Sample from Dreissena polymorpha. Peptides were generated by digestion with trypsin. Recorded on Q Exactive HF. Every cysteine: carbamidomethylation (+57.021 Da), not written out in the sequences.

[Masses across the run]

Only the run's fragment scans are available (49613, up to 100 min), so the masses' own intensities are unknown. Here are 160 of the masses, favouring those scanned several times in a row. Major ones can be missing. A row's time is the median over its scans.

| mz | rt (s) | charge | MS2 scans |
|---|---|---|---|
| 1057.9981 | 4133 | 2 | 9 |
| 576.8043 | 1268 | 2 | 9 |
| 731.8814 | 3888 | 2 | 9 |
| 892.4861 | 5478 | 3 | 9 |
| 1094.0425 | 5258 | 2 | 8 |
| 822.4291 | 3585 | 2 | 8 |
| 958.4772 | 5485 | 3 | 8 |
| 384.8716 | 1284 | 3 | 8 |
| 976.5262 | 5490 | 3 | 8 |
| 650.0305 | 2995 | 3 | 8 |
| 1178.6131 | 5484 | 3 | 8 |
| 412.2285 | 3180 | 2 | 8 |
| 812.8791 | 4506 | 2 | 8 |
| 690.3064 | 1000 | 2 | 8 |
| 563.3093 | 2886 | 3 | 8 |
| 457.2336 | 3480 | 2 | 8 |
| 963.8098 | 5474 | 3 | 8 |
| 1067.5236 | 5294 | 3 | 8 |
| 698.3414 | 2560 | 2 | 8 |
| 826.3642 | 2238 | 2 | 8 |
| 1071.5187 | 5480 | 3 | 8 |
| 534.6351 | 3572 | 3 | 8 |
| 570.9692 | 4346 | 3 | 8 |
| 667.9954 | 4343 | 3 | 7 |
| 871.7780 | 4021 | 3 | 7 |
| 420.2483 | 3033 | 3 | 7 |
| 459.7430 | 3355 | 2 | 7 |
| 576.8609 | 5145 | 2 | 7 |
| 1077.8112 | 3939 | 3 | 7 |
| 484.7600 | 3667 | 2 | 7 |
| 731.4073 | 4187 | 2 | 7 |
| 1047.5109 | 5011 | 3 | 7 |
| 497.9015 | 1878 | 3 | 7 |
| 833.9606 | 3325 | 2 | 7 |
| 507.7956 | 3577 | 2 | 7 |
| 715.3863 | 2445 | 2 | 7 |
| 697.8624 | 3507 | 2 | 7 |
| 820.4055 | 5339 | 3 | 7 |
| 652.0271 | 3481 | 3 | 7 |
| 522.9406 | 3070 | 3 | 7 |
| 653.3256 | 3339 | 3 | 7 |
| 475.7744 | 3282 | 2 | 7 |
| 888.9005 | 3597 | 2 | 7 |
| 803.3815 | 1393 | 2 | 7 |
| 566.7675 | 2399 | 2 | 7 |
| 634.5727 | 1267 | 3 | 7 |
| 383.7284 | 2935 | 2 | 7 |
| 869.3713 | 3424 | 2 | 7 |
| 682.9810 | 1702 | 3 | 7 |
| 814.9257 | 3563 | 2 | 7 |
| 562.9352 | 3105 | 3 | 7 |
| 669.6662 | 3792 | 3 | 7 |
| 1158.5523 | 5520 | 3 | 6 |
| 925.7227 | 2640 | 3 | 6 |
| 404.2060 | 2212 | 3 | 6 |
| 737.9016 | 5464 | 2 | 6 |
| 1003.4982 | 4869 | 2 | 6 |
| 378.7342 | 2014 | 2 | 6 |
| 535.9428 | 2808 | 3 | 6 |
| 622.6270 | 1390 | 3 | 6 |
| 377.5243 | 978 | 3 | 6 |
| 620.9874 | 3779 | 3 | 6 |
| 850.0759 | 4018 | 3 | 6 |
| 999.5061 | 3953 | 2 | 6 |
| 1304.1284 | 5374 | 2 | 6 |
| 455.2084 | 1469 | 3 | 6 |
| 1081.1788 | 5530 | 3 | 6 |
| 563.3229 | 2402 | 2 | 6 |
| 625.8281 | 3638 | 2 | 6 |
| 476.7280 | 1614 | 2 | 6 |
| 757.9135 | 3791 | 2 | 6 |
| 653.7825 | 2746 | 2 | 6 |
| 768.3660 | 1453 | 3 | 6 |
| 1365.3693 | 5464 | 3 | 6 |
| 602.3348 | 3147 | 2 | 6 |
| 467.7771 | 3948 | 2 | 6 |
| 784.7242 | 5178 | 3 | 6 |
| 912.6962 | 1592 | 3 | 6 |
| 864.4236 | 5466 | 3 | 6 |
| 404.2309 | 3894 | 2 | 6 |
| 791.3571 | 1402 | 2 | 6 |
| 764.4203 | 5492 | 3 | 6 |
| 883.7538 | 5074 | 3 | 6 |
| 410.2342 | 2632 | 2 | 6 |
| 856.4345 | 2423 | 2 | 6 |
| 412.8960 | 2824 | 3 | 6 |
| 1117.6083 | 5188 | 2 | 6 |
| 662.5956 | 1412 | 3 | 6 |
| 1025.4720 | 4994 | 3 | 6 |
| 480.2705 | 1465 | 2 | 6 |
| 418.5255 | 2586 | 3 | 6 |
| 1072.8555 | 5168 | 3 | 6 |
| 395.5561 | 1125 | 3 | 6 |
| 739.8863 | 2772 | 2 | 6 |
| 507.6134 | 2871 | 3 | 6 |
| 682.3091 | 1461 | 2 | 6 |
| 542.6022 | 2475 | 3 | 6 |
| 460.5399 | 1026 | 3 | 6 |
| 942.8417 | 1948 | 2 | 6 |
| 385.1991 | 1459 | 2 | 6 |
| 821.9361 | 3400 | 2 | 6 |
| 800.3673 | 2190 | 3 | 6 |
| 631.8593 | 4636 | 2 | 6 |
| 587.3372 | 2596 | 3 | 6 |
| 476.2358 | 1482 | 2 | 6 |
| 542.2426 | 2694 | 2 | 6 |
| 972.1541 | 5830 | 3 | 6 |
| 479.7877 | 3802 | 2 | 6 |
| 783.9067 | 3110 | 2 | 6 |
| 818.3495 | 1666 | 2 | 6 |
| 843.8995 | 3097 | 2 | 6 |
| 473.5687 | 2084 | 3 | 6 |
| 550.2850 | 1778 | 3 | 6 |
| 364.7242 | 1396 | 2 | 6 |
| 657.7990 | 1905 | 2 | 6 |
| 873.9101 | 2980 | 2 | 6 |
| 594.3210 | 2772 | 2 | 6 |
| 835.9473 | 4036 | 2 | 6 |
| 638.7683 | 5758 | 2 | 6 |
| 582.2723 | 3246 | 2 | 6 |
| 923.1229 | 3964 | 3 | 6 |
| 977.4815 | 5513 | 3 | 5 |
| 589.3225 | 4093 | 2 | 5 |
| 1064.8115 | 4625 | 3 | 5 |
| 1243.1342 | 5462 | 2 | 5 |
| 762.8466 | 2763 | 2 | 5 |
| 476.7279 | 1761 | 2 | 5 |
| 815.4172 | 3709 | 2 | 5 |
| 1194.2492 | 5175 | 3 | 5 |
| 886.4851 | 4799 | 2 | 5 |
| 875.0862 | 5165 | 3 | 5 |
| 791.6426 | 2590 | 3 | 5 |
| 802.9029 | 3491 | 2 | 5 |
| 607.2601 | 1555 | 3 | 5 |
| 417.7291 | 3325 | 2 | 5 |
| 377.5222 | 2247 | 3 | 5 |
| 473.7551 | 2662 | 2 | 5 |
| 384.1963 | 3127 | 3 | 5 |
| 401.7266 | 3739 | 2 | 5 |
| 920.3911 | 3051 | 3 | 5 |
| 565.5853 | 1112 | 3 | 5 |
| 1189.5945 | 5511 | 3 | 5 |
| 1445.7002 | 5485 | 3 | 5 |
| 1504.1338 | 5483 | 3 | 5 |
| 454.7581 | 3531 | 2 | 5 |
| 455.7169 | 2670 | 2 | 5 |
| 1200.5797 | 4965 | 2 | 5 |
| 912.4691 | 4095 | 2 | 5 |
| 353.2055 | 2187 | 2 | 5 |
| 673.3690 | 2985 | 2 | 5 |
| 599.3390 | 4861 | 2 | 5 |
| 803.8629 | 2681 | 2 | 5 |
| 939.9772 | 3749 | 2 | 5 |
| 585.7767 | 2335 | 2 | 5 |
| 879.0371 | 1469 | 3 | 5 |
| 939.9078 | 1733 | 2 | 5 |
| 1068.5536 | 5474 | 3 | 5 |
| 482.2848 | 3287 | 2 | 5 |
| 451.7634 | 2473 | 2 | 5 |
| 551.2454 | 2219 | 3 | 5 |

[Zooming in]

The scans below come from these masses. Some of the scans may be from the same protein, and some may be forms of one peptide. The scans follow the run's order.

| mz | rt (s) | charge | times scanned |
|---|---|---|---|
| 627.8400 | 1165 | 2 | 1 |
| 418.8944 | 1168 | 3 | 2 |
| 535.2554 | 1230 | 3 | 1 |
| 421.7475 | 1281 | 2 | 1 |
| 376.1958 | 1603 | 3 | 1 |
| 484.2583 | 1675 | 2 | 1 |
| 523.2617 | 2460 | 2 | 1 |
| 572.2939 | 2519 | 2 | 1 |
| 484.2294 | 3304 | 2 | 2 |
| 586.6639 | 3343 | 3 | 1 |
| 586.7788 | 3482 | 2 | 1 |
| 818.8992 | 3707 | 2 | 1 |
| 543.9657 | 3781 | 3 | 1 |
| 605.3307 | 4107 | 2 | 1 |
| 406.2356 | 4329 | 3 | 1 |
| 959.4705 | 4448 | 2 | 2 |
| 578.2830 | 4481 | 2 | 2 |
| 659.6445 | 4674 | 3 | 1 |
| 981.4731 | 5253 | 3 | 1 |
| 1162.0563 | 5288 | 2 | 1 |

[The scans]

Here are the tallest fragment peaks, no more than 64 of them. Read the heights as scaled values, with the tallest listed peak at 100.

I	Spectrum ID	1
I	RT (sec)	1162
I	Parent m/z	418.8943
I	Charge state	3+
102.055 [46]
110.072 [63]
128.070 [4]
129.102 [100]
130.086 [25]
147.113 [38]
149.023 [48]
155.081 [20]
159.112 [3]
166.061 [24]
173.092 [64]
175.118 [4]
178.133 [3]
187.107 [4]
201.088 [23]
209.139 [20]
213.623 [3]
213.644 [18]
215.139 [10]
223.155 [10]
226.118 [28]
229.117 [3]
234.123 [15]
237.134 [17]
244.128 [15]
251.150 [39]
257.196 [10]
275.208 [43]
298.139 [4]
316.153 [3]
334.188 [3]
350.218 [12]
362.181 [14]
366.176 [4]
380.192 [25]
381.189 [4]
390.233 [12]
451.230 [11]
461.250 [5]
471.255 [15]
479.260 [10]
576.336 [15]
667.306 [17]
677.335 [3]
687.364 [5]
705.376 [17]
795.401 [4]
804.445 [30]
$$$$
Match: AEIHVESVDKK
Posterior probability: 99%
Source protein: Uncharacterized protein (DPMN_161497, A0A9D4ET55)
Interpreted peaks: 102.055: immonium E | 110.072: immonium H | 129.102: y1-18 | 130.086: y1-17 | 147.113: y1 | 173.092: a2 | 187.107: y3-17^2+ | 201.088: b2 | 209.139: internal-HV-28 | 223.155: internal-IH-28 | 226.118: b4^2+ | 229.117: internal-VE | 237.134: internal-HV | 244.128: internal-DK | 251.150: internal-IH | 257.196: y2-18 | 275.208: y2 | 350.218: internal-IHV | 362.181: internal-EIH-18 | 366.176: internal-HVE | 380.192: internal-EIH | 390.233: y3 | 451.230: b4 | 471.255: y8^2+ | 479.260: internal-EIHV | 576.336: y5 | 687.364: y6-18 | 705.376: y6 | 804.445: y7

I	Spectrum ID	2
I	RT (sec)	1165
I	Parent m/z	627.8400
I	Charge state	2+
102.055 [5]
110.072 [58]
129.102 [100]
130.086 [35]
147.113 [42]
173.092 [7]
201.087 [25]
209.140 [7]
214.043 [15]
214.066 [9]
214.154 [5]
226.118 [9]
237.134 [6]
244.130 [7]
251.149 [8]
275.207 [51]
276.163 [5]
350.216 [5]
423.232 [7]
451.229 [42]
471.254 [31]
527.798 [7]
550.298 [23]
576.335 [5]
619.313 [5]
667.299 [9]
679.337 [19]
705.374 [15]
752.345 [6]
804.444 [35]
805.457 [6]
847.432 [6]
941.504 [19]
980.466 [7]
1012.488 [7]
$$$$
Same neutral mass as scan 1, at another charge and at about the same time. Recurring here: that scan's b2, b4, y1, y2, y5, y6, y7 and y8^2+.
Match: AEIHVESVDKK
Posterior probability: 99%
Source protein: Uncharacterized protein (DPMN_161497, A0A9D4ET55)
Interpreted peaks: 102.055: immonium E | 110.072: immonium H | 129.102: y1-18 | 130.086: y1-17 | 147.113: y1 | 173.092: a2 | 201.087: b2 | 209.140: internal-HV-28 | 237.134: internal-HV | 244.130: internal-DK | 251.149: internal-IH | 275.207: y2 | 350.216: internal-IHV | 423.232: a4 | 451.229: b4 | 471.254: y8^2+ | 527.798: y9^2+ | 550.298: b5 | 576.335: y5 | 679.337: b6 | 705.374: y6 | 804.444: y7 | 847.432: b8-18 | 941.504: y8 | 980.466: b9

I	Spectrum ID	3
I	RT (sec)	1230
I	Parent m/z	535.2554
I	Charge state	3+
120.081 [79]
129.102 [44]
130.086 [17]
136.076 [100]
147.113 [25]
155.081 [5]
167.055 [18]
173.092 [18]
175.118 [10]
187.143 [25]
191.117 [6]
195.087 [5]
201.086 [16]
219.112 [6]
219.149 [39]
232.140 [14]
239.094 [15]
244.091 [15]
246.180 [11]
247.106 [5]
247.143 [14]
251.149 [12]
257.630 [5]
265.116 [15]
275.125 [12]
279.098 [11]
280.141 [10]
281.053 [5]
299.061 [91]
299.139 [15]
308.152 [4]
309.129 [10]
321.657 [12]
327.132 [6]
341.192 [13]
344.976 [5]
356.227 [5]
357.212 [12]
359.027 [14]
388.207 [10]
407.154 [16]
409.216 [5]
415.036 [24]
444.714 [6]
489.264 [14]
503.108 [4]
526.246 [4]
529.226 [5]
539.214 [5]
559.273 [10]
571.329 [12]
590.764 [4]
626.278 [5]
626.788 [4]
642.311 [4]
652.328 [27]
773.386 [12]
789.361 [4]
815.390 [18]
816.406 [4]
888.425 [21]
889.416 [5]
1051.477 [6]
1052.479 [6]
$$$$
Match: IHHGNTEYYDQVK
Posterior probability: 99%
Source protein: Uncharacterized protein (DPMN_057000, A0A9D4CUC2)
Interpreted peaks: 129.102: y1-18 | 130.086: y1-17 | 136.076: immonium Y | 147.113: y1 | 246.180: y2 | 251.149: b2 | 280.141: b5^2+ | 309.129: internal-HGN | 321.657: b6-18^2+ | 356.227: y3-18 | 357.212: y3-17 | 388.207: b3 | 407.154: internal-YDQ | 489.264: y4 | 559.273: b5 | 642.311: b6-18 | 652.328: y5 | 789.361: b7 | 815.390: y6

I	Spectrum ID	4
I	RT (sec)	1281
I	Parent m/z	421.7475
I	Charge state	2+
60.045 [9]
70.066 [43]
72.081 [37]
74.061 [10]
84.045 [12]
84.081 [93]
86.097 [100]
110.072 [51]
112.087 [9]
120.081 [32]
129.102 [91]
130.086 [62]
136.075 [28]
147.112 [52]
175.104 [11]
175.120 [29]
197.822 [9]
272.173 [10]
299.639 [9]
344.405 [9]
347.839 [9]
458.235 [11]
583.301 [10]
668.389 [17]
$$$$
Match: no reliable match

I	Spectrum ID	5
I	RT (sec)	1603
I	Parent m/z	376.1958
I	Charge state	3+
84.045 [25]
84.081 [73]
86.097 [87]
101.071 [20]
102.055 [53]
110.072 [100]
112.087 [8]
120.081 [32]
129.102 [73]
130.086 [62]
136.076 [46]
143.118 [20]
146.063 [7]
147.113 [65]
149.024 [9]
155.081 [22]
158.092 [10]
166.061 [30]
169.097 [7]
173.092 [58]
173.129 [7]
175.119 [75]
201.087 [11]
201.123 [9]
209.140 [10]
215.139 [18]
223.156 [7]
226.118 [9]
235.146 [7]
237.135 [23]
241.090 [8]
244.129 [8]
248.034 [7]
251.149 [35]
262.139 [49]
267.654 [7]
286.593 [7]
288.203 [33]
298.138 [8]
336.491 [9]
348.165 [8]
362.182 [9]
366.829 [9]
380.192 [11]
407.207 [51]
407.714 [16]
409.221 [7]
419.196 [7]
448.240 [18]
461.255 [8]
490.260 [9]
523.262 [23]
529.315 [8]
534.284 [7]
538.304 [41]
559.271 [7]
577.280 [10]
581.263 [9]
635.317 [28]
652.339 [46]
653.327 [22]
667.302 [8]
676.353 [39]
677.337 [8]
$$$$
Relative to scan 1, this peptide measures about 128.10 Da lighter. The peaks in common include scan 1's b2, b4^2+ and y1. Moved by the same mass, divided by the ion's charge: scan 1's y3 to 262.139 (y2 here), y5 to 448.240 (y4 here), y6 to 577.280 (y5 here), y7 to 676.353 (y6 here), y8^2+ to 407.207 (y7^2+ here).
Match: AEIHVESVDK
Posterior probability: 99%
Source protein: Uncharacterized protein (DPMN_161497, A0A9D4ET55)
Interpreted peaks: 84.045: immonium E-18 | 84.081: immonium K-17 | 86.097: immonium L/I | 102.055: immonium E | 110.072: immonium H | 129.102: y1-18 | 130.086: y1-17 | 147.113: y1 | 173.092: a2 | 201.087: b2 | 226.118: b4^2+ | 244.129: y2-18 | 262.139: y2 | 362.182: internal-EIH-18 | 380.192: internal-EIH | 407.207: y7^2+ | 448.240: y4 | 559.271: y5-18 | 577.280: y5 | 676.353: y6

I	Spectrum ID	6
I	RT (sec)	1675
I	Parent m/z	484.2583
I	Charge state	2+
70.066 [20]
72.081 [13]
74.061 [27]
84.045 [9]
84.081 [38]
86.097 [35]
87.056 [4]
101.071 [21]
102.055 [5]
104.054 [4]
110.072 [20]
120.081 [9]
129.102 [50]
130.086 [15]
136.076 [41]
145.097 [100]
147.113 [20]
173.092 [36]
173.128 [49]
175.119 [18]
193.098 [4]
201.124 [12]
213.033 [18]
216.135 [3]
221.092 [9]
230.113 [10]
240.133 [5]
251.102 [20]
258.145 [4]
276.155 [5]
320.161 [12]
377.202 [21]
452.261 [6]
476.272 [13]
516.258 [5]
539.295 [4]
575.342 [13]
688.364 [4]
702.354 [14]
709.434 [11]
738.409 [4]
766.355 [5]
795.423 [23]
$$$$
Match: TAGYVVTEK
Posterior probability: 99%
Source protein: Probable glutamine--tRNA ligase (DPMN_121065, A0A9D4GSU7)
Interpreted peaks: 72.081: immonium V | 74.061: a1 | 84.045: immonium E-18 | 84.081: immonium K-17 | 102.055: immonium E | 129.102: y1-18 | 130.086: y1-17 | 136.076: immonium Y | 145.097: a2 | 147.113: y1 | 173.092: b2 | 173.128: internal-VT-28 | 193.098: internal-GY-28 | 201.124: internal-VT | 221.092: internal-GY | 230.113: b3 | 258.145: y2-18 | 276.155: y2 | 320.161: internal-GYV | 377.202: y3 | 476.272: y4 | 575.342: y5 | 738.409: y6 | 795.423: y7

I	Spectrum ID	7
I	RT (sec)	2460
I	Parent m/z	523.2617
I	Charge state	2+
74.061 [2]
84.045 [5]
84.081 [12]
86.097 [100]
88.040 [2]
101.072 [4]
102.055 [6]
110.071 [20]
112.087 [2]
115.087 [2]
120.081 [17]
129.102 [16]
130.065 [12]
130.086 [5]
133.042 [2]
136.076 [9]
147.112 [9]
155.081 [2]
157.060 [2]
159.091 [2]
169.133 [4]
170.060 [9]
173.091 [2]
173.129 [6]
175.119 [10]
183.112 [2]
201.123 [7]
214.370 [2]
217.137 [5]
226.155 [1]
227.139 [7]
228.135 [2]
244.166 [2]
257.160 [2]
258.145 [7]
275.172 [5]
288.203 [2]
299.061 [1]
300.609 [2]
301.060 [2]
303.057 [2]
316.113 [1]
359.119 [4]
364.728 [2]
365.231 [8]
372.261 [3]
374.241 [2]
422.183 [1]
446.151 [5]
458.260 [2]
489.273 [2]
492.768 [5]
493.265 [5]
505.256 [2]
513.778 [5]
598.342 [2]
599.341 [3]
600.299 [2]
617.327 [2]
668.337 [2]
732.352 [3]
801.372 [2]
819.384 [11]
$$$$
Match: (ac)-ALSDQDVQK
Posterior probability: 99%
Source protein: V-type proton ATPase subunit E (DPMN_054015, A0A9D4HSQ5)
Interpreted peaks: 84.045: immonium Q-17 | 84.081: immonium K-17 | 86.097: immonium L/I | 88.040: immonium D | 101.072: immonium Q | 129.102: y1-18 | 130.086: y1-17 | 147.112: y1 | 173.129: internal-LS-28 | 183.112: internal-LS-18 | 201.123: internal-LS | 227.139: b2 | 228.135: internal-VQ | 257.160: y2-18 | 258.145: y2-17 | 275.172: y2 | 359.119: internal-DQD | 374.241: y3 | 446.151: internal-SDQD | 600.299: y5-17 | 617.327: y5 | 732.352: y6 | 801.372: y7-18 | 819.384: y7

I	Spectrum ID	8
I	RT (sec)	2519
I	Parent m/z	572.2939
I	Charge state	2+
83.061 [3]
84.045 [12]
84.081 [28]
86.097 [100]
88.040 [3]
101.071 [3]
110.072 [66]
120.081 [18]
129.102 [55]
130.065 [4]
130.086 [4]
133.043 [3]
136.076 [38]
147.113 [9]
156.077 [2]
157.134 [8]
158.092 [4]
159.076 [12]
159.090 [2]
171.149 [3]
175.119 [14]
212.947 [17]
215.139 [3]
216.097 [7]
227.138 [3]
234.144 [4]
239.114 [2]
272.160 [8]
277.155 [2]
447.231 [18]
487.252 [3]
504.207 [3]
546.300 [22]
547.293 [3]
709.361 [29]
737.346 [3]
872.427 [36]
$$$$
Match: TGIYYVSQGR
Posterior probability: 99%
Source protein: Uncharacterized protein (DPMN_057000, A0A9D4CUC2)
Interpreted peaks: 84.045: immonium Q-17 | 86.097: immonium L/I | 101.071: immonium Q | 136.076: immonium Y | 158.092: y1-17 | 159.076: b2 | 175.119: y1 | 216.097: internal-SQ | 272.160: b3 | 277.155: internal-IY | 447.231: y4 | 546.300: y5 | 709.361: y6 | 872.427: y7

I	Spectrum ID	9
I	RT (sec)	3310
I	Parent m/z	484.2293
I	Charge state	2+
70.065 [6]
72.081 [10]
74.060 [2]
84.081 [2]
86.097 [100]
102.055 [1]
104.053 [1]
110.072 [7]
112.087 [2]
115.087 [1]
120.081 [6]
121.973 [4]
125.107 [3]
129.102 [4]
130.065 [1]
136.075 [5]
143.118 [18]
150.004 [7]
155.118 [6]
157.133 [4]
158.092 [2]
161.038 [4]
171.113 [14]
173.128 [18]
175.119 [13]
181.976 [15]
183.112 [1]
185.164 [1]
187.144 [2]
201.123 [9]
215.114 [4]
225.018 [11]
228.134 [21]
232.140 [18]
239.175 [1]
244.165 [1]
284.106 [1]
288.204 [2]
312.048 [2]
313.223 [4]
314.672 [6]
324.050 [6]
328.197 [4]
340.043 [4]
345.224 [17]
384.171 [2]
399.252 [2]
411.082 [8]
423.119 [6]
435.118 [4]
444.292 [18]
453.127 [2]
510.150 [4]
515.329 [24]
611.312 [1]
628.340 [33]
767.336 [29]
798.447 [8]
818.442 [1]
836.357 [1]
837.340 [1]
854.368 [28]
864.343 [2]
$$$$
Match: unknown

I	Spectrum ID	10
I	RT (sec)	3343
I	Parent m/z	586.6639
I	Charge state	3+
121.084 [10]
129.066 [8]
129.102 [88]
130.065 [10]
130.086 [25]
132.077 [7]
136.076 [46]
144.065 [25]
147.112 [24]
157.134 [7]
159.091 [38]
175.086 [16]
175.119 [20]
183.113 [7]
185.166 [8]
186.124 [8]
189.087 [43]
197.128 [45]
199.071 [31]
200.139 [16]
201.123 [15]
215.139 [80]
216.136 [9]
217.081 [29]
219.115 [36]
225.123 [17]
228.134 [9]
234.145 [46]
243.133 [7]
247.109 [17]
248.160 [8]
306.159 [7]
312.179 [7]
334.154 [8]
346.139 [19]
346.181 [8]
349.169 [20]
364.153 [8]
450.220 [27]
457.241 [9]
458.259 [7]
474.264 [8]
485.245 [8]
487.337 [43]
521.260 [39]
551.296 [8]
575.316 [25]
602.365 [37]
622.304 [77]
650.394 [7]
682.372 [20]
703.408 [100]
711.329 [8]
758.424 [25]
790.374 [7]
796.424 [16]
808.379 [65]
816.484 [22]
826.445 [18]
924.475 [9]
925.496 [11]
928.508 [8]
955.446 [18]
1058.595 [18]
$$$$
Match: ELSEKLNQLTDAIRK
Posterior probability: 99%
Source protein: Uncharacterized protein (DPMN_161497, A0A9D4ET55)
Interpreted peaks: 129.102: y1-18 | 130.086: y1-17 | 147.112: y1 | 200.139: y3-17^2+ | 215.139: a2 | 225.123: b2-18 | 243.133: b2 | 457.241: internal-NQLT | 458.259: internal-LSEK | 487.337: y4 | 602.365: y5 | 650.394: y11^2+ | 682.372: b6-18 | 703.408: y6 | 758.424: y13^2+ | 796.424: b7-18 | 816.484: y7 | 924.475: b8-18 | 1058.595: y9

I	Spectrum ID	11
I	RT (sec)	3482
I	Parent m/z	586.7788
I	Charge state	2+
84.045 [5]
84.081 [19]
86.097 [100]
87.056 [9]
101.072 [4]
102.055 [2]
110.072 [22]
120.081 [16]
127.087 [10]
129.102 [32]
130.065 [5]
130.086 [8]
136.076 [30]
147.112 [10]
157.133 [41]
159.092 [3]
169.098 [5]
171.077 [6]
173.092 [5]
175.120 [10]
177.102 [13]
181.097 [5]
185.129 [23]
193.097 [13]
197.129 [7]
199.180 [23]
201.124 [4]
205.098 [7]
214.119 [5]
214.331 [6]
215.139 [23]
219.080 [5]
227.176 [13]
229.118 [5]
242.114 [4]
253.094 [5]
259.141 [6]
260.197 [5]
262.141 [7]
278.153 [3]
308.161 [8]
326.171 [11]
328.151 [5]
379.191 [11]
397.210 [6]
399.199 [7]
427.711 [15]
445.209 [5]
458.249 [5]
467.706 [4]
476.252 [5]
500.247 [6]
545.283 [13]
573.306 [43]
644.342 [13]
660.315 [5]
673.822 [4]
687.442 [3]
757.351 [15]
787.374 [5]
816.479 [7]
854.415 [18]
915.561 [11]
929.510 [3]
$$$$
Match: GFNPPDSPWR
Posterior probability: 99%
Source protein: Probable glutamine--tRNA ligase (DPMN_121065, A0A9D4GSU7)
Interpreted peaks: 87.056: immonium N | 120.081: immonium F | 159.092: immonium W | 175.120: y1 | 177.102: a2 | 205.098: b2 | 379.191: y6^2+ | 427.711: y7^2+ | 458.249: y3 | 545.283: y4 | 660.315: y5 | 757.351: y6 | 854.415: y7
Likely interfering peptide: EITALAPPTMK (2+, m/z 586.32): 147.112: y1 | 278.153: y2 | 476.252: y4 | 573.306: y5 | 644.342: y6 | 929.510: y9

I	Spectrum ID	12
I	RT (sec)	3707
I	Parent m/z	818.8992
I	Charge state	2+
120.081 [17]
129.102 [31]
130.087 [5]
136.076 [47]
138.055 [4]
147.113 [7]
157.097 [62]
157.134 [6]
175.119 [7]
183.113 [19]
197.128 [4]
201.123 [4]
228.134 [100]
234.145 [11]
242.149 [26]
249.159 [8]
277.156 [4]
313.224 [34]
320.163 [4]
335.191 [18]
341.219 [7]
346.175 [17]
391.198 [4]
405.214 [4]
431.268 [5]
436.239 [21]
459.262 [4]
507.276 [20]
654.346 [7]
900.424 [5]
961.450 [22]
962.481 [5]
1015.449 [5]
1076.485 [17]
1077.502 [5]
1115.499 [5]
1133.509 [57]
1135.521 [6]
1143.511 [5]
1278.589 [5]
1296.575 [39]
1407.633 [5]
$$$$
Match: VGALYGDGSYFATTSK
Posterior probability: 99%
Source protein: Poly [ADP-ribose] polymerase (DPMN_004162, A0A9D4MMC3)
Interpreted peaks: 120.081: immonium F | 129.102: a2 | 130.087: y1-17 | 136.076: immonium Y | 147.113: y1 | 157.097: b2 | 228.134: b3 | 234.145: y2 | 242.149: internal-GAL | 249.159: internal-LY-28 | 277.156: internal-LY | 313.224: a4 | 320.163: internal-FAT | 335.191: y3 | 341.219: b4 | 405.214: internal-GALY | 436.239: y4 | 507.276: y5 | 654.346: y6 | 961.450: y9 | 1076.485: y10 | 1115.499: y11-18 | 1133.509: y11 | 1296.575: y12

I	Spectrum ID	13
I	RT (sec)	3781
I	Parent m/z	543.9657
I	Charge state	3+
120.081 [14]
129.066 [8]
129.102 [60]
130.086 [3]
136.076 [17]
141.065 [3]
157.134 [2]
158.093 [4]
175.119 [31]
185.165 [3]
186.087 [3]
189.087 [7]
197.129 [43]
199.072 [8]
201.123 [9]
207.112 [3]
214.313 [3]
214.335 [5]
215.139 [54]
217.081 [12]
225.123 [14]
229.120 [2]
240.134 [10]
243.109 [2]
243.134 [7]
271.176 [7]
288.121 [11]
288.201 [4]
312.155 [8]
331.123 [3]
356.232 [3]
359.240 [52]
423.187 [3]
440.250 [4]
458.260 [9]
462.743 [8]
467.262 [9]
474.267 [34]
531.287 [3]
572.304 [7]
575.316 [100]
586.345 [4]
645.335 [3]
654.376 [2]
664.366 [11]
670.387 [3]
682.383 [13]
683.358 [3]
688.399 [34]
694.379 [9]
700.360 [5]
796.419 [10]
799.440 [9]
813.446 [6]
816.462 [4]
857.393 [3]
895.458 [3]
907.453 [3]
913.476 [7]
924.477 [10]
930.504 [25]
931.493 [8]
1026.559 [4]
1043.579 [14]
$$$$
Compared with scan 10, this peptide measures about 128.09 Da lighter. The peaks in common include scan 10's b2. Moved by the same mass: that scan's y4 to 359.240 (y3 here), y5 to 474.267 (y4 here), y6 to 575.316 (y5 here), y7 to 688.399 (y6 here), y9 to 930.504 (y8 here).
Match: ELSEKLNQLTDAIR
Posterior probability: 99%
Source protein: Uncharacterized protein (DPMN_161497, A0A9D4ET55)
Interpreted peaks: 158.093: y1-17 | 175.119: y1 | 189.087: internal-SE-28 | 199.072: internal-SE-18 | 201.123: internal-LS | 215.139: a2 | 217.081: internal-SE | 225.123: b2-18 | 243.109: internal-NQ | 243.134: b2 | 271.176: y2-17 | 288.121: internal-TDA | 288.201: y2 | 312.155: b3-18 | 356.232: internal-KLN | 359.240: y3 | 458.260: internal-LSEK | 462.743: b8-18^2+ | 474.267: y4 | 575.316: y5 | 586.345: y10^2+ | 670.387: y6-18 | 682.383: b6-18 | 683.358: b6-17 | 688.399: y6 | 694.379: y12^2+ | 796.419: b7-18 | 799.440: y7-17 | 816.462: y7 | 913.476: y8-17 | 924.477: b8-18 | 930.504: y8 | 1026.559: y9-17 | 1043.579: y9

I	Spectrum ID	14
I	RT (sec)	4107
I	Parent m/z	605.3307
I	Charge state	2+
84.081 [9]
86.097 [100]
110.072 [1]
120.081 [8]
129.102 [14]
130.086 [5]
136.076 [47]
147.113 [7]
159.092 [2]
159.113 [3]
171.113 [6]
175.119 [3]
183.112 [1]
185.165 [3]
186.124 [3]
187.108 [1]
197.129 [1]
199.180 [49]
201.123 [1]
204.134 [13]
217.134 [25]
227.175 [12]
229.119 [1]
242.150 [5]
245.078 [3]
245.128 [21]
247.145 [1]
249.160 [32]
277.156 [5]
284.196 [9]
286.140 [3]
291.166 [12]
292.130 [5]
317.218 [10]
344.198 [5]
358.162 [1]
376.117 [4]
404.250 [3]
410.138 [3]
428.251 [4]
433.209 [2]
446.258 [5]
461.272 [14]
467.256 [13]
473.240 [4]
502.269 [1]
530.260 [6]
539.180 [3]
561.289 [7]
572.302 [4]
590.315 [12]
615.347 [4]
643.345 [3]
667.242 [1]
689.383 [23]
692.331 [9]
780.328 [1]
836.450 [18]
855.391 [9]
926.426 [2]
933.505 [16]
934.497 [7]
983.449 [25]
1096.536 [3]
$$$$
Match: IYPFVEGISGK
Posterior probability: 99%
Source protein: Chloride intracellular channel (DPMN_043868, A0A9D4D3I0)
Interpreted peaks: 84.081: immonium K-17 | 86.097: immonium L/I | 120.081: immonium F | 129.102: y1-18 | 130.086: y1-17 | 136.076: immonium Y | 147.113: y1 | 171.113: internal-GI | 183.112: internal-IS-18 | 186.124: y2-18 | 187.108: y2-17 | 201.123: internal-IS | 204.134: y2 | 217.134: internal-PF-28 | 229.119: internal-VE | 245.128: internal-PF | 247.145: internal-FV | 249.160: a2 | 277.156: b2 | 286.140: internal-VEG | 291.166: y3 | 344.198: internal-PFV | 404.250: y4 | 433.209: internal-FVEG | 461.272: y5 | 467.256: y9^2+ | 473.240: internal-PFVE | 530.260: internal-PFVEG | 572.302: y6-18 | 590.315: y6 | 643.345: internal-PFVEGI | 689.383: y7 | 836.450: y8 | 933.505: y9

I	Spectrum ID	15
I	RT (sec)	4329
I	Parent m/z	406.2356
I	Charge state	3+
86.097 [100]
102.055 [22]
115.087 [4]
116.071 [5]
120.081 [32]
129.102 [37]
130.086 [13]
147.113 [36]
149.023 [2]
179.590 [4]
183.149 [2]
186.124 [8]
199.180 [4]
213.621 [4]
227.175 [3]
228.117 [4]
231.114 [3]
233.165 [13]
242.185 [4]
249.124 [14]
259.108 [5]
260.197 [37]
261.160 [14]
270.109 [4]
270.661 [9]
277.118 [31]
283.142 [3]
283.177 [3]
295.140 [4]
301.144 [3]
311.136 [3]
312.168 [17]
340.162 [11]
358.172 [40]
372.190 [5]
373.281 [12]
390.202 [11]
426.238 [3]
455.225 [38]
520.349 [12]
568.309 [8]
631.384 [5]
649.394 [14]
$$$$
Match: GKGDPLEFLLK
Posterior probability: 99%
Source protein: Uncharacterized protein (DPMN_026635, A0A9D4LRI0)
Interpreted peaks: 86.097: immonium L/I | 102.055: immonium E | 120.081: immonium F | 129.102: y1-18 | 130.086: y1-17 | 147.113: y1 | 179.590: b4^2+ | 186.124: b2 | 199.180: internal-LL-28 | 227.175: internal-LL | 228.117: b5^2+ | 233.165: internal-FL-28 | 242.185: y2-18 | 249.124: internal-EF-28 | 259.108: internal-EF-18 | 260.197: y2 | 261.160: internal-FL | 270.109: internal-GDP | 277.118: internal-EF | 340.162: b4-18 | 358.172: b4 | 372.190: internal-LEF-18 | 373.281: y3 | 390.202: internal-LEF | 455.225: b5 | 520.349: y4 | 568.309: b6 | 631.384: y5-18 | 649.394: y5

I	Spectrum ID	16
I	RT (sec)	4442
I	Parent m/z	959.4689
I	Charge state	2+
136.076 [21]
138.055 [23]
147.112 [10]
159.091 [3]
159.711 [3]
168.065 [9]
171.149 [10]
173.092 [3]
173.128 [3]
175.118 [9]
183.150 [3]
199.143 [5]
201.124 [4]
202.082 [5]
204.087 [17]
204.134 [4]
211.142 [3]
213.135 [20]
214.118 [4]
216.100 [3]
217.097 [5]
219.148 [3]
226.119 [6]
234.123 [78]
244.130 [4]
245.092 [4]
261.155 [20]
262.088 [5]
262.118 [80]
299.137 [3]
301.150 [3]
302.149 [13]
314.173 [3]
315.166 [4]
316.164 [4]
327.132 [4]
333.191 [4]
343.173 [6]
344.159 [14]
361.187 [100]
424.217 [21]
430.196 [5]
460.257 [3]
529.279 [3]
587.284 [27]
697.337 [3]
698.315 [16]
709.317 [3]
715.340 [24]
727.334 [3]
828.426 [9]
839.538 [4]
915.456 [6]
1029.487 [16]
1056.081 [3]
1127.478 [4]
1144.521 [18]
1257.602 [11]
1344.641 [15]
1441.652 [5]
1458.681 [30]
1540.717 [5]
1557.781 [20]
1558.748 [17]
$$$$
Match: NFVVNSLDNSIQYYNK
Posterior probability: 99%
Source protein: Uncharacterized protein (DPMN_026635, A0A9D4LRI0)
Interpreted peaks: 136.076: immonium Y | 147.112: y1 | 171.149: internal-VV-28 | 173.128: internal-SL-28 | 199.143: internal-VV | 201.124: internal-SL | 202.082: internal-NS | 214.118: internal-VN | 234.123: a2 | 244.130: y2-17 | 245.092: b2-17 | 261.155: y2 | 262.118: b2 | 299.137: internal-YY-28 | 301.150: internal-VNS | 315.166: internal-NSL | 327.132: internal-YY | 333.191: a3 | 343.173: b3-18 | 344.159: b3-17 | 361.187: b3 | 424.217: y3 | 430.196: internal-NSLD | 460.257: b4 | 587.284: y4 | 698.315: y5-17 | 715.340: y5 | 828.426: y6 | 915.456: y7 | 1029.487: y8 | 1144.521: y9 | 1257.602: y10 | 1344.641: y11 | 1441.652: y12-17 | 1458.681: y12 | 1540.717: y13-17

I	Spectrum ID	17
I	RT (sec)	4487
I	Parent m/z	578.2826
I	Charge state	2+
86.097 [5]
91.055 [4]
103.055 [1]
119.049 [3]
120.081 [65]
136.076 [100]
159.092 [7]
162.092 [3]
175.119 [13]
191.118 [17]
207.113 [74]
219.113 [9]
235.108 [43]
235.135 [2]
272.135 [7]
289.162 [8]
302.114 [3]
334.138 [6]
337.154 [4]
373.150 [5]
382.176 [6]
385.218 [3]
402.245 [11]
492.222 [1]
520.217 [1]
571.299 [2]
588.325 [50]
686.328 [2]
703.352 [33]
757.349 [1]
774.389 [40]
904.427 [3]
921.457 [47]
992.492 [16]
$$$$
Match: unassigned

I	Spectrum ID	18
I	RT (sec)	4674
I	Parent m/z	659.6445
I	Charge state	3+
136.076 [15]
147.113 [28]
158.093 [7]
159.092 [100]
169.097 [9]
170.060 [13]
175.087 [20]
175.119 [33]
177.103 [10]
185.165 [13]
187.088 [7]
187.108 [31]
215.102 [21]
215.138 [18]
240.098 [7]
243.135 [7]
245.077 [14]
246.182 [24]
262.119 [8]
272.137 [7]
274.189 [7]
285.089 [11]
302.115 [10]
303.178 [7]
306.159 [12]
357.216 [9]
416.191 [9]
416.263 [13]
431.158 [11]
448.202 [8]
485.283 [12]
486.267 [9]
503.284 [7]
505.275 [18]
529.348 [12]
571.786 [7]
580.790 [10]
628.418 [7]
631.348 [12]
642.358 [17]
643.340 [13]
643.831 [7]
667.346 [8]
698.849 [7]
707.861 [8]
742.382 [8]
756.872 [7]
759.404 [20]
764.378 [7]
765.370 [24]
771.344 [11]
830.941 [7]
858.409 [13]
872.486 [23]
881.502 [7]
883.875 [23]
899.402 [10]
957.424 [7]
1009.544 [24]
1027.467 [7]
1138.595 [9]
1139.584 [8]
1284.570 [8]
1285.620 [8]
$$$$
Match: GGFWDEFEHLQQQEVK
Posterior probability: 99%
Source protein: protein-tyrosine-phosphatase (DPMN_168460, A0A9D4IZN8)
Interpreted peaks: 147.113: y1 | 159.092: immonium W | 243.135: y4-18^2+ | 245.077: internal-DE | 246.182: y2 | 262.119: b3 | 302.115: internal-WD | 357.216: y3-18 | 431.158: internal-WDE | 448.202: b4 | 503.284: y4 | 505.275: y8^2+ | 631.348: y5 | 643.340: y10^2+ | 698.849: y11-18^2+ | 707.861: y11^2+ | 742.382: y6-17 | 759.404: y6 | 765.370: y12^2+ | 858.409: y13^2+ | 872.486: y7 | 1009.544: y8 | 1138.595: y9

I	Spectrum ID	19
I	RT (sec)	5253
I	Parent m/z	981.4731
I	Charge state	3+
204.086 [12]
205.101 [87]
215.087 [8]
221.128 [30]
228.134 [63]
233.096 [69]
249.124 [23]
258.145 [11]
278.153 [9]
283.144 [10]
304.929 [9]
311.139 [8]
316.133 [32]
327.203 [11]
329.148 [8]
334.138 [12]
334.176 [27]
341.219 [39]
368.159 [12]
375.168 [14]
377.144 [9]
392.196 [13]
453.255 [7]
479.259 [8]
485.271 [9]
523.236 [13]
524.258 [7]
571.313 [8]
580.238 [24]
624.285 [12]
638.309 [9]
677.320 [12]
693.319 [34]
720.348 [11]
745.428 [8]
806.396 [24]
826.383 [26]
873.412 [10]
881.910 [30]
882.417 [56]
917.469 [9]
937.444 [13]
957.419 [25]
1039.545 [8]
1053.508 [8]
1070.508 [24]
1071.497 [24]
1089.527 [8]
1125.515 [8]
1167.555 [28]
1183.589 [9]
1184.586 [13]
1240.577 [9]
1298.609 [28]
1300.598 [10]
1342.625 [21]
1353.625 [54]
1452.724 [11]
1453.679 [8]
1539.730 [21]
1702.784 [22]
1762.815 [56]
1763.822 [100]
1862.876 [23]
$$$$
Match: LGYFVNAFNDVYSVWNASEKNYWR
Posterior probability: 90%
Source protein: Transcobalamin-like C-terminal domain-containing protein (DPMN_089122, A0A9D4KVD0)
Interpreted peaks: 311.139: y4-17^2+ | 334.176: b3 | 524.258: y3 | 638.309: y4 | 677.320: y10^2+ | 1053.508: y8 | 1167.555: y9 | 1240.577: b11 | 1353.625: y10 | 1452.724: y11 | 1539.730: y12 | 1702.784: y13

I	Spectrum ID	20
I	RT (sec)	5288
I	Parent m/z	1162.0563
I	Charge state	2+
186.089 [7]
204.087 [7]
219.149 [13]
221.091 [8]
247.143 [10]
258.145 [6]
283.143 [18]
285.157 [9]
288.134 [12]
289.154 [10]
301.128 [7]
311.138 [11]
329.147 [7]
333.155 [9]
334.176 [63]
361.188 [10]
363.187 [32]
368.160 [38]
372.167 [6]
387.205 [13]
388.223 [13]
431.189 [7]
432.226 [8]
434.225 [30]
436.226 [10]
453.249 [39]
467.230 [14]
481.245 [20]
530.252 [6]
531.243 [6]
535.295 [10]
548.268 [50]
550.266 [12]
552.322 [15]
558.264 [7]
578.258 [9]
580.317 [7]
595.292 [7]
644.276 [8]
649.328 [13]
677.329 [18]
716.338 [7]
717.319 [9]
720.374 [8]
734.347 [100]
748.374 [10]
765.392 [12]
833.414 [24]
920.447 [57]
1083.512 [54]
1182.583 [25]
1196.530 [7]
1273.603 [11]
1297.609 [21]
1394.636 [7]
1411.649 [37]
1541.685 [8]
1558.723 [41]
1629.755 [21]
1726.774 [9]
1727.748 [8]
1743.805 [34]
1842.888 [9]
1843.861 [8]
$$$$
Compared with scan 19, this peptide measures about 619.30 Da lighter. The peaks in common include that scan's b3. Moved by the same mass: that scan's y9 to 548.268 (y5 here), y11 to 833.414 (y7 here), y12 to 920.447 (y8 here).
Match: LGYFVNAFNDVYSVWNASEK
Posterior probability: 99%
Source protein: Transcobalamin-like C-terminal domain-containing protein (DPMN_089122, A0A9D4KVD0)
Interpreted peaks: 186.089: internal-NA | 219.149: internal-FV-28 | 221.091: internal-GY | 247.143: internal-FV | 258.145: y2-18 | 283.143: internal-YF-28 | 285.157: internal-VNA | 301.128: internal-WN | 311.138: internal-YF | 329.147: internal-NDV | 333.155: internal-NAF | 334.176: b3 | 361.188: internal-FVN | 363.187: y3 | 368.160: internal-GYF | 372.167: internal-WNA | 432.226: internal-FVNA | 434.225: y4 | 453.249: a4 | 467.230: internal-GYFV | 481.245: b4 | 530.252: y5-18 | 531.243: y5-17 | 548.268: y5 | 552.322: a5 | 580.317: b5 | 677.329: b6-17 | 716.338: y6-18 | 717.319: y6-17 | 734.347: y6 | 748.374: b7-17 | 765.392: b7 | 833.414: y7 | 920.447: y8 | 1083.512: y9 | 1182.583: y10 | 1297.609: y11 | 1394.636: y12-17 | 1411.649: y12 | 1541.685: y13-17 | 1558.723: y13 | 1629.755: y14 | 1726.774: y15-17 | 1743.805: y15

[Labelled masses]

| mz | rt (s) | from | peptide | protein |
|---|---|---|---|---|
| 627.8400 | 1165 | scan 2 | AEIHVESVDKK | Uncharacterized protein (A0A9D4ET55) |
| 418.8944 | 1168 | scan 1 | AEIHVESVDKK | Uncharacterized protein (A0A9D4ET55) |
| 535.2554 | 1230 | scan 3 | IHHGNTEYYDQVK | Uncharacterized protein (A0A9D4CUC2) |
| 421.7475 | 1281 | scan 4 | unassigned | - |
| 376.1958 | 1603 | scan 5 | AEIHVESVDK | Uncharacterized protein (A0A9D4ET55) |
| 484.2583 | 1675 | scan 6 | TAGYVVTEK | Probable glutamine--tRNA ligase (A0A9D4GSU7) |
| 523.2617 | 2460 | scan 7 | (ac)-ALSDQDVQK | V-type proton ATPase subunit E (A0A9D4HSQ5) |
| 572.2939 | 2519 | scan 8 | TGIYYVSQGR | Uncharacterized protein (A0A9D4CUC2) |
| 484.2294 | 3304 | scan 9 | unassigned | - |
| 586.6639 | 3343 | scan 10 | ELSEKLNQLTDAIRK | Uncharacterized protein (A0A9D4ET55) |
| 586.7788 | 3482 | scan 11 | GFNPPDSPWR | Probable glutamine--tRNA ligase (A0A9D4GSU7) |
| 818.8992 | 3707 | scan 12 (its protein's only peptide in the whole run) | VGALYGDGSYFATTSK | Poly [ADP-ribose] polymerase (A0A9D4MMC3) (rests on one peptide) |
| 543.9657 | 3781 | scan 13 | ELSEKLNQLTDAIR | Uncharacterized protein (A0A9D4ET55) |
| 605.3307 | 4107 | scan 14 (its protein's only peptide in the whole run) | IYPFVEGISGK | Chloride intracellular channel (A0A9D4D3I0) (rests on one peptide) |
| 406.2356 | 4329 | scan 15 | GKGDPLEFLLK | Uncharacterized protein (A0A9D4LRI0) |
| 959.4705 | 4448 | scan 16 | NFVVNSLDNSIQYYNK | Uncharacterized protein (A0A9D4LRI0) |
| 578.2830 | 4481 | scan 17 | unassigned | - |
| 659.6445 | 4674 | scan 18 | GGFWDEFEHLQQQEVK | protein-tyrosine-phosphatase (A0A9D4IZN8) |
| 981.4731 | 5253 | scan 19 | LGYFVNAFNDVYSVWNASEKNYWR | Transcobalamin-like C-terminal domain-containing protein (A0A9D4KVD0) |
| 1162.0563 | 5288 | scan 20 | LGYFVNAFNDVYSVWNASEK | Transcobalamin-like C-terminal domain-containing protein (A0A9D4KVD0) |

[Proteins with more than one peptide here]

- Scans 1, 2, 5, 10 and 13: 4 peptides of Uncharacterized protein (DPMN_161497, A0A9D4ET55). These scans cover residues 45-55 and 72-86 of its 100 residues.
- Scans 3 and 8: 2 peptides of Uncharacterized protein (DPMN_057000, A0A9D4CUC2). These scans cover residues 54-66 and 227-236 of its 267 residues.
- Scans 6 and 11: 2 peptides of Probable glutamine--tRNA ligase (DPMN_121065, A0A9D4GSU7). These scans cover residues 247-255 and 374-383 of its 782 residues.
- Scans 15 and 16: 2 peptides of Uncharacterized protein (DPMN_026635, A0A9D4LRI0). These scans cover residues 152-167 and 314-324 of its 371 residues.
- Scans 19 and 20: 2 peptides of Transcobalamin-like C-terminal domain-containing protein (DPMN_089122, A0A9D4KVD0). These scans cover residues 86-109 of its 139 residues.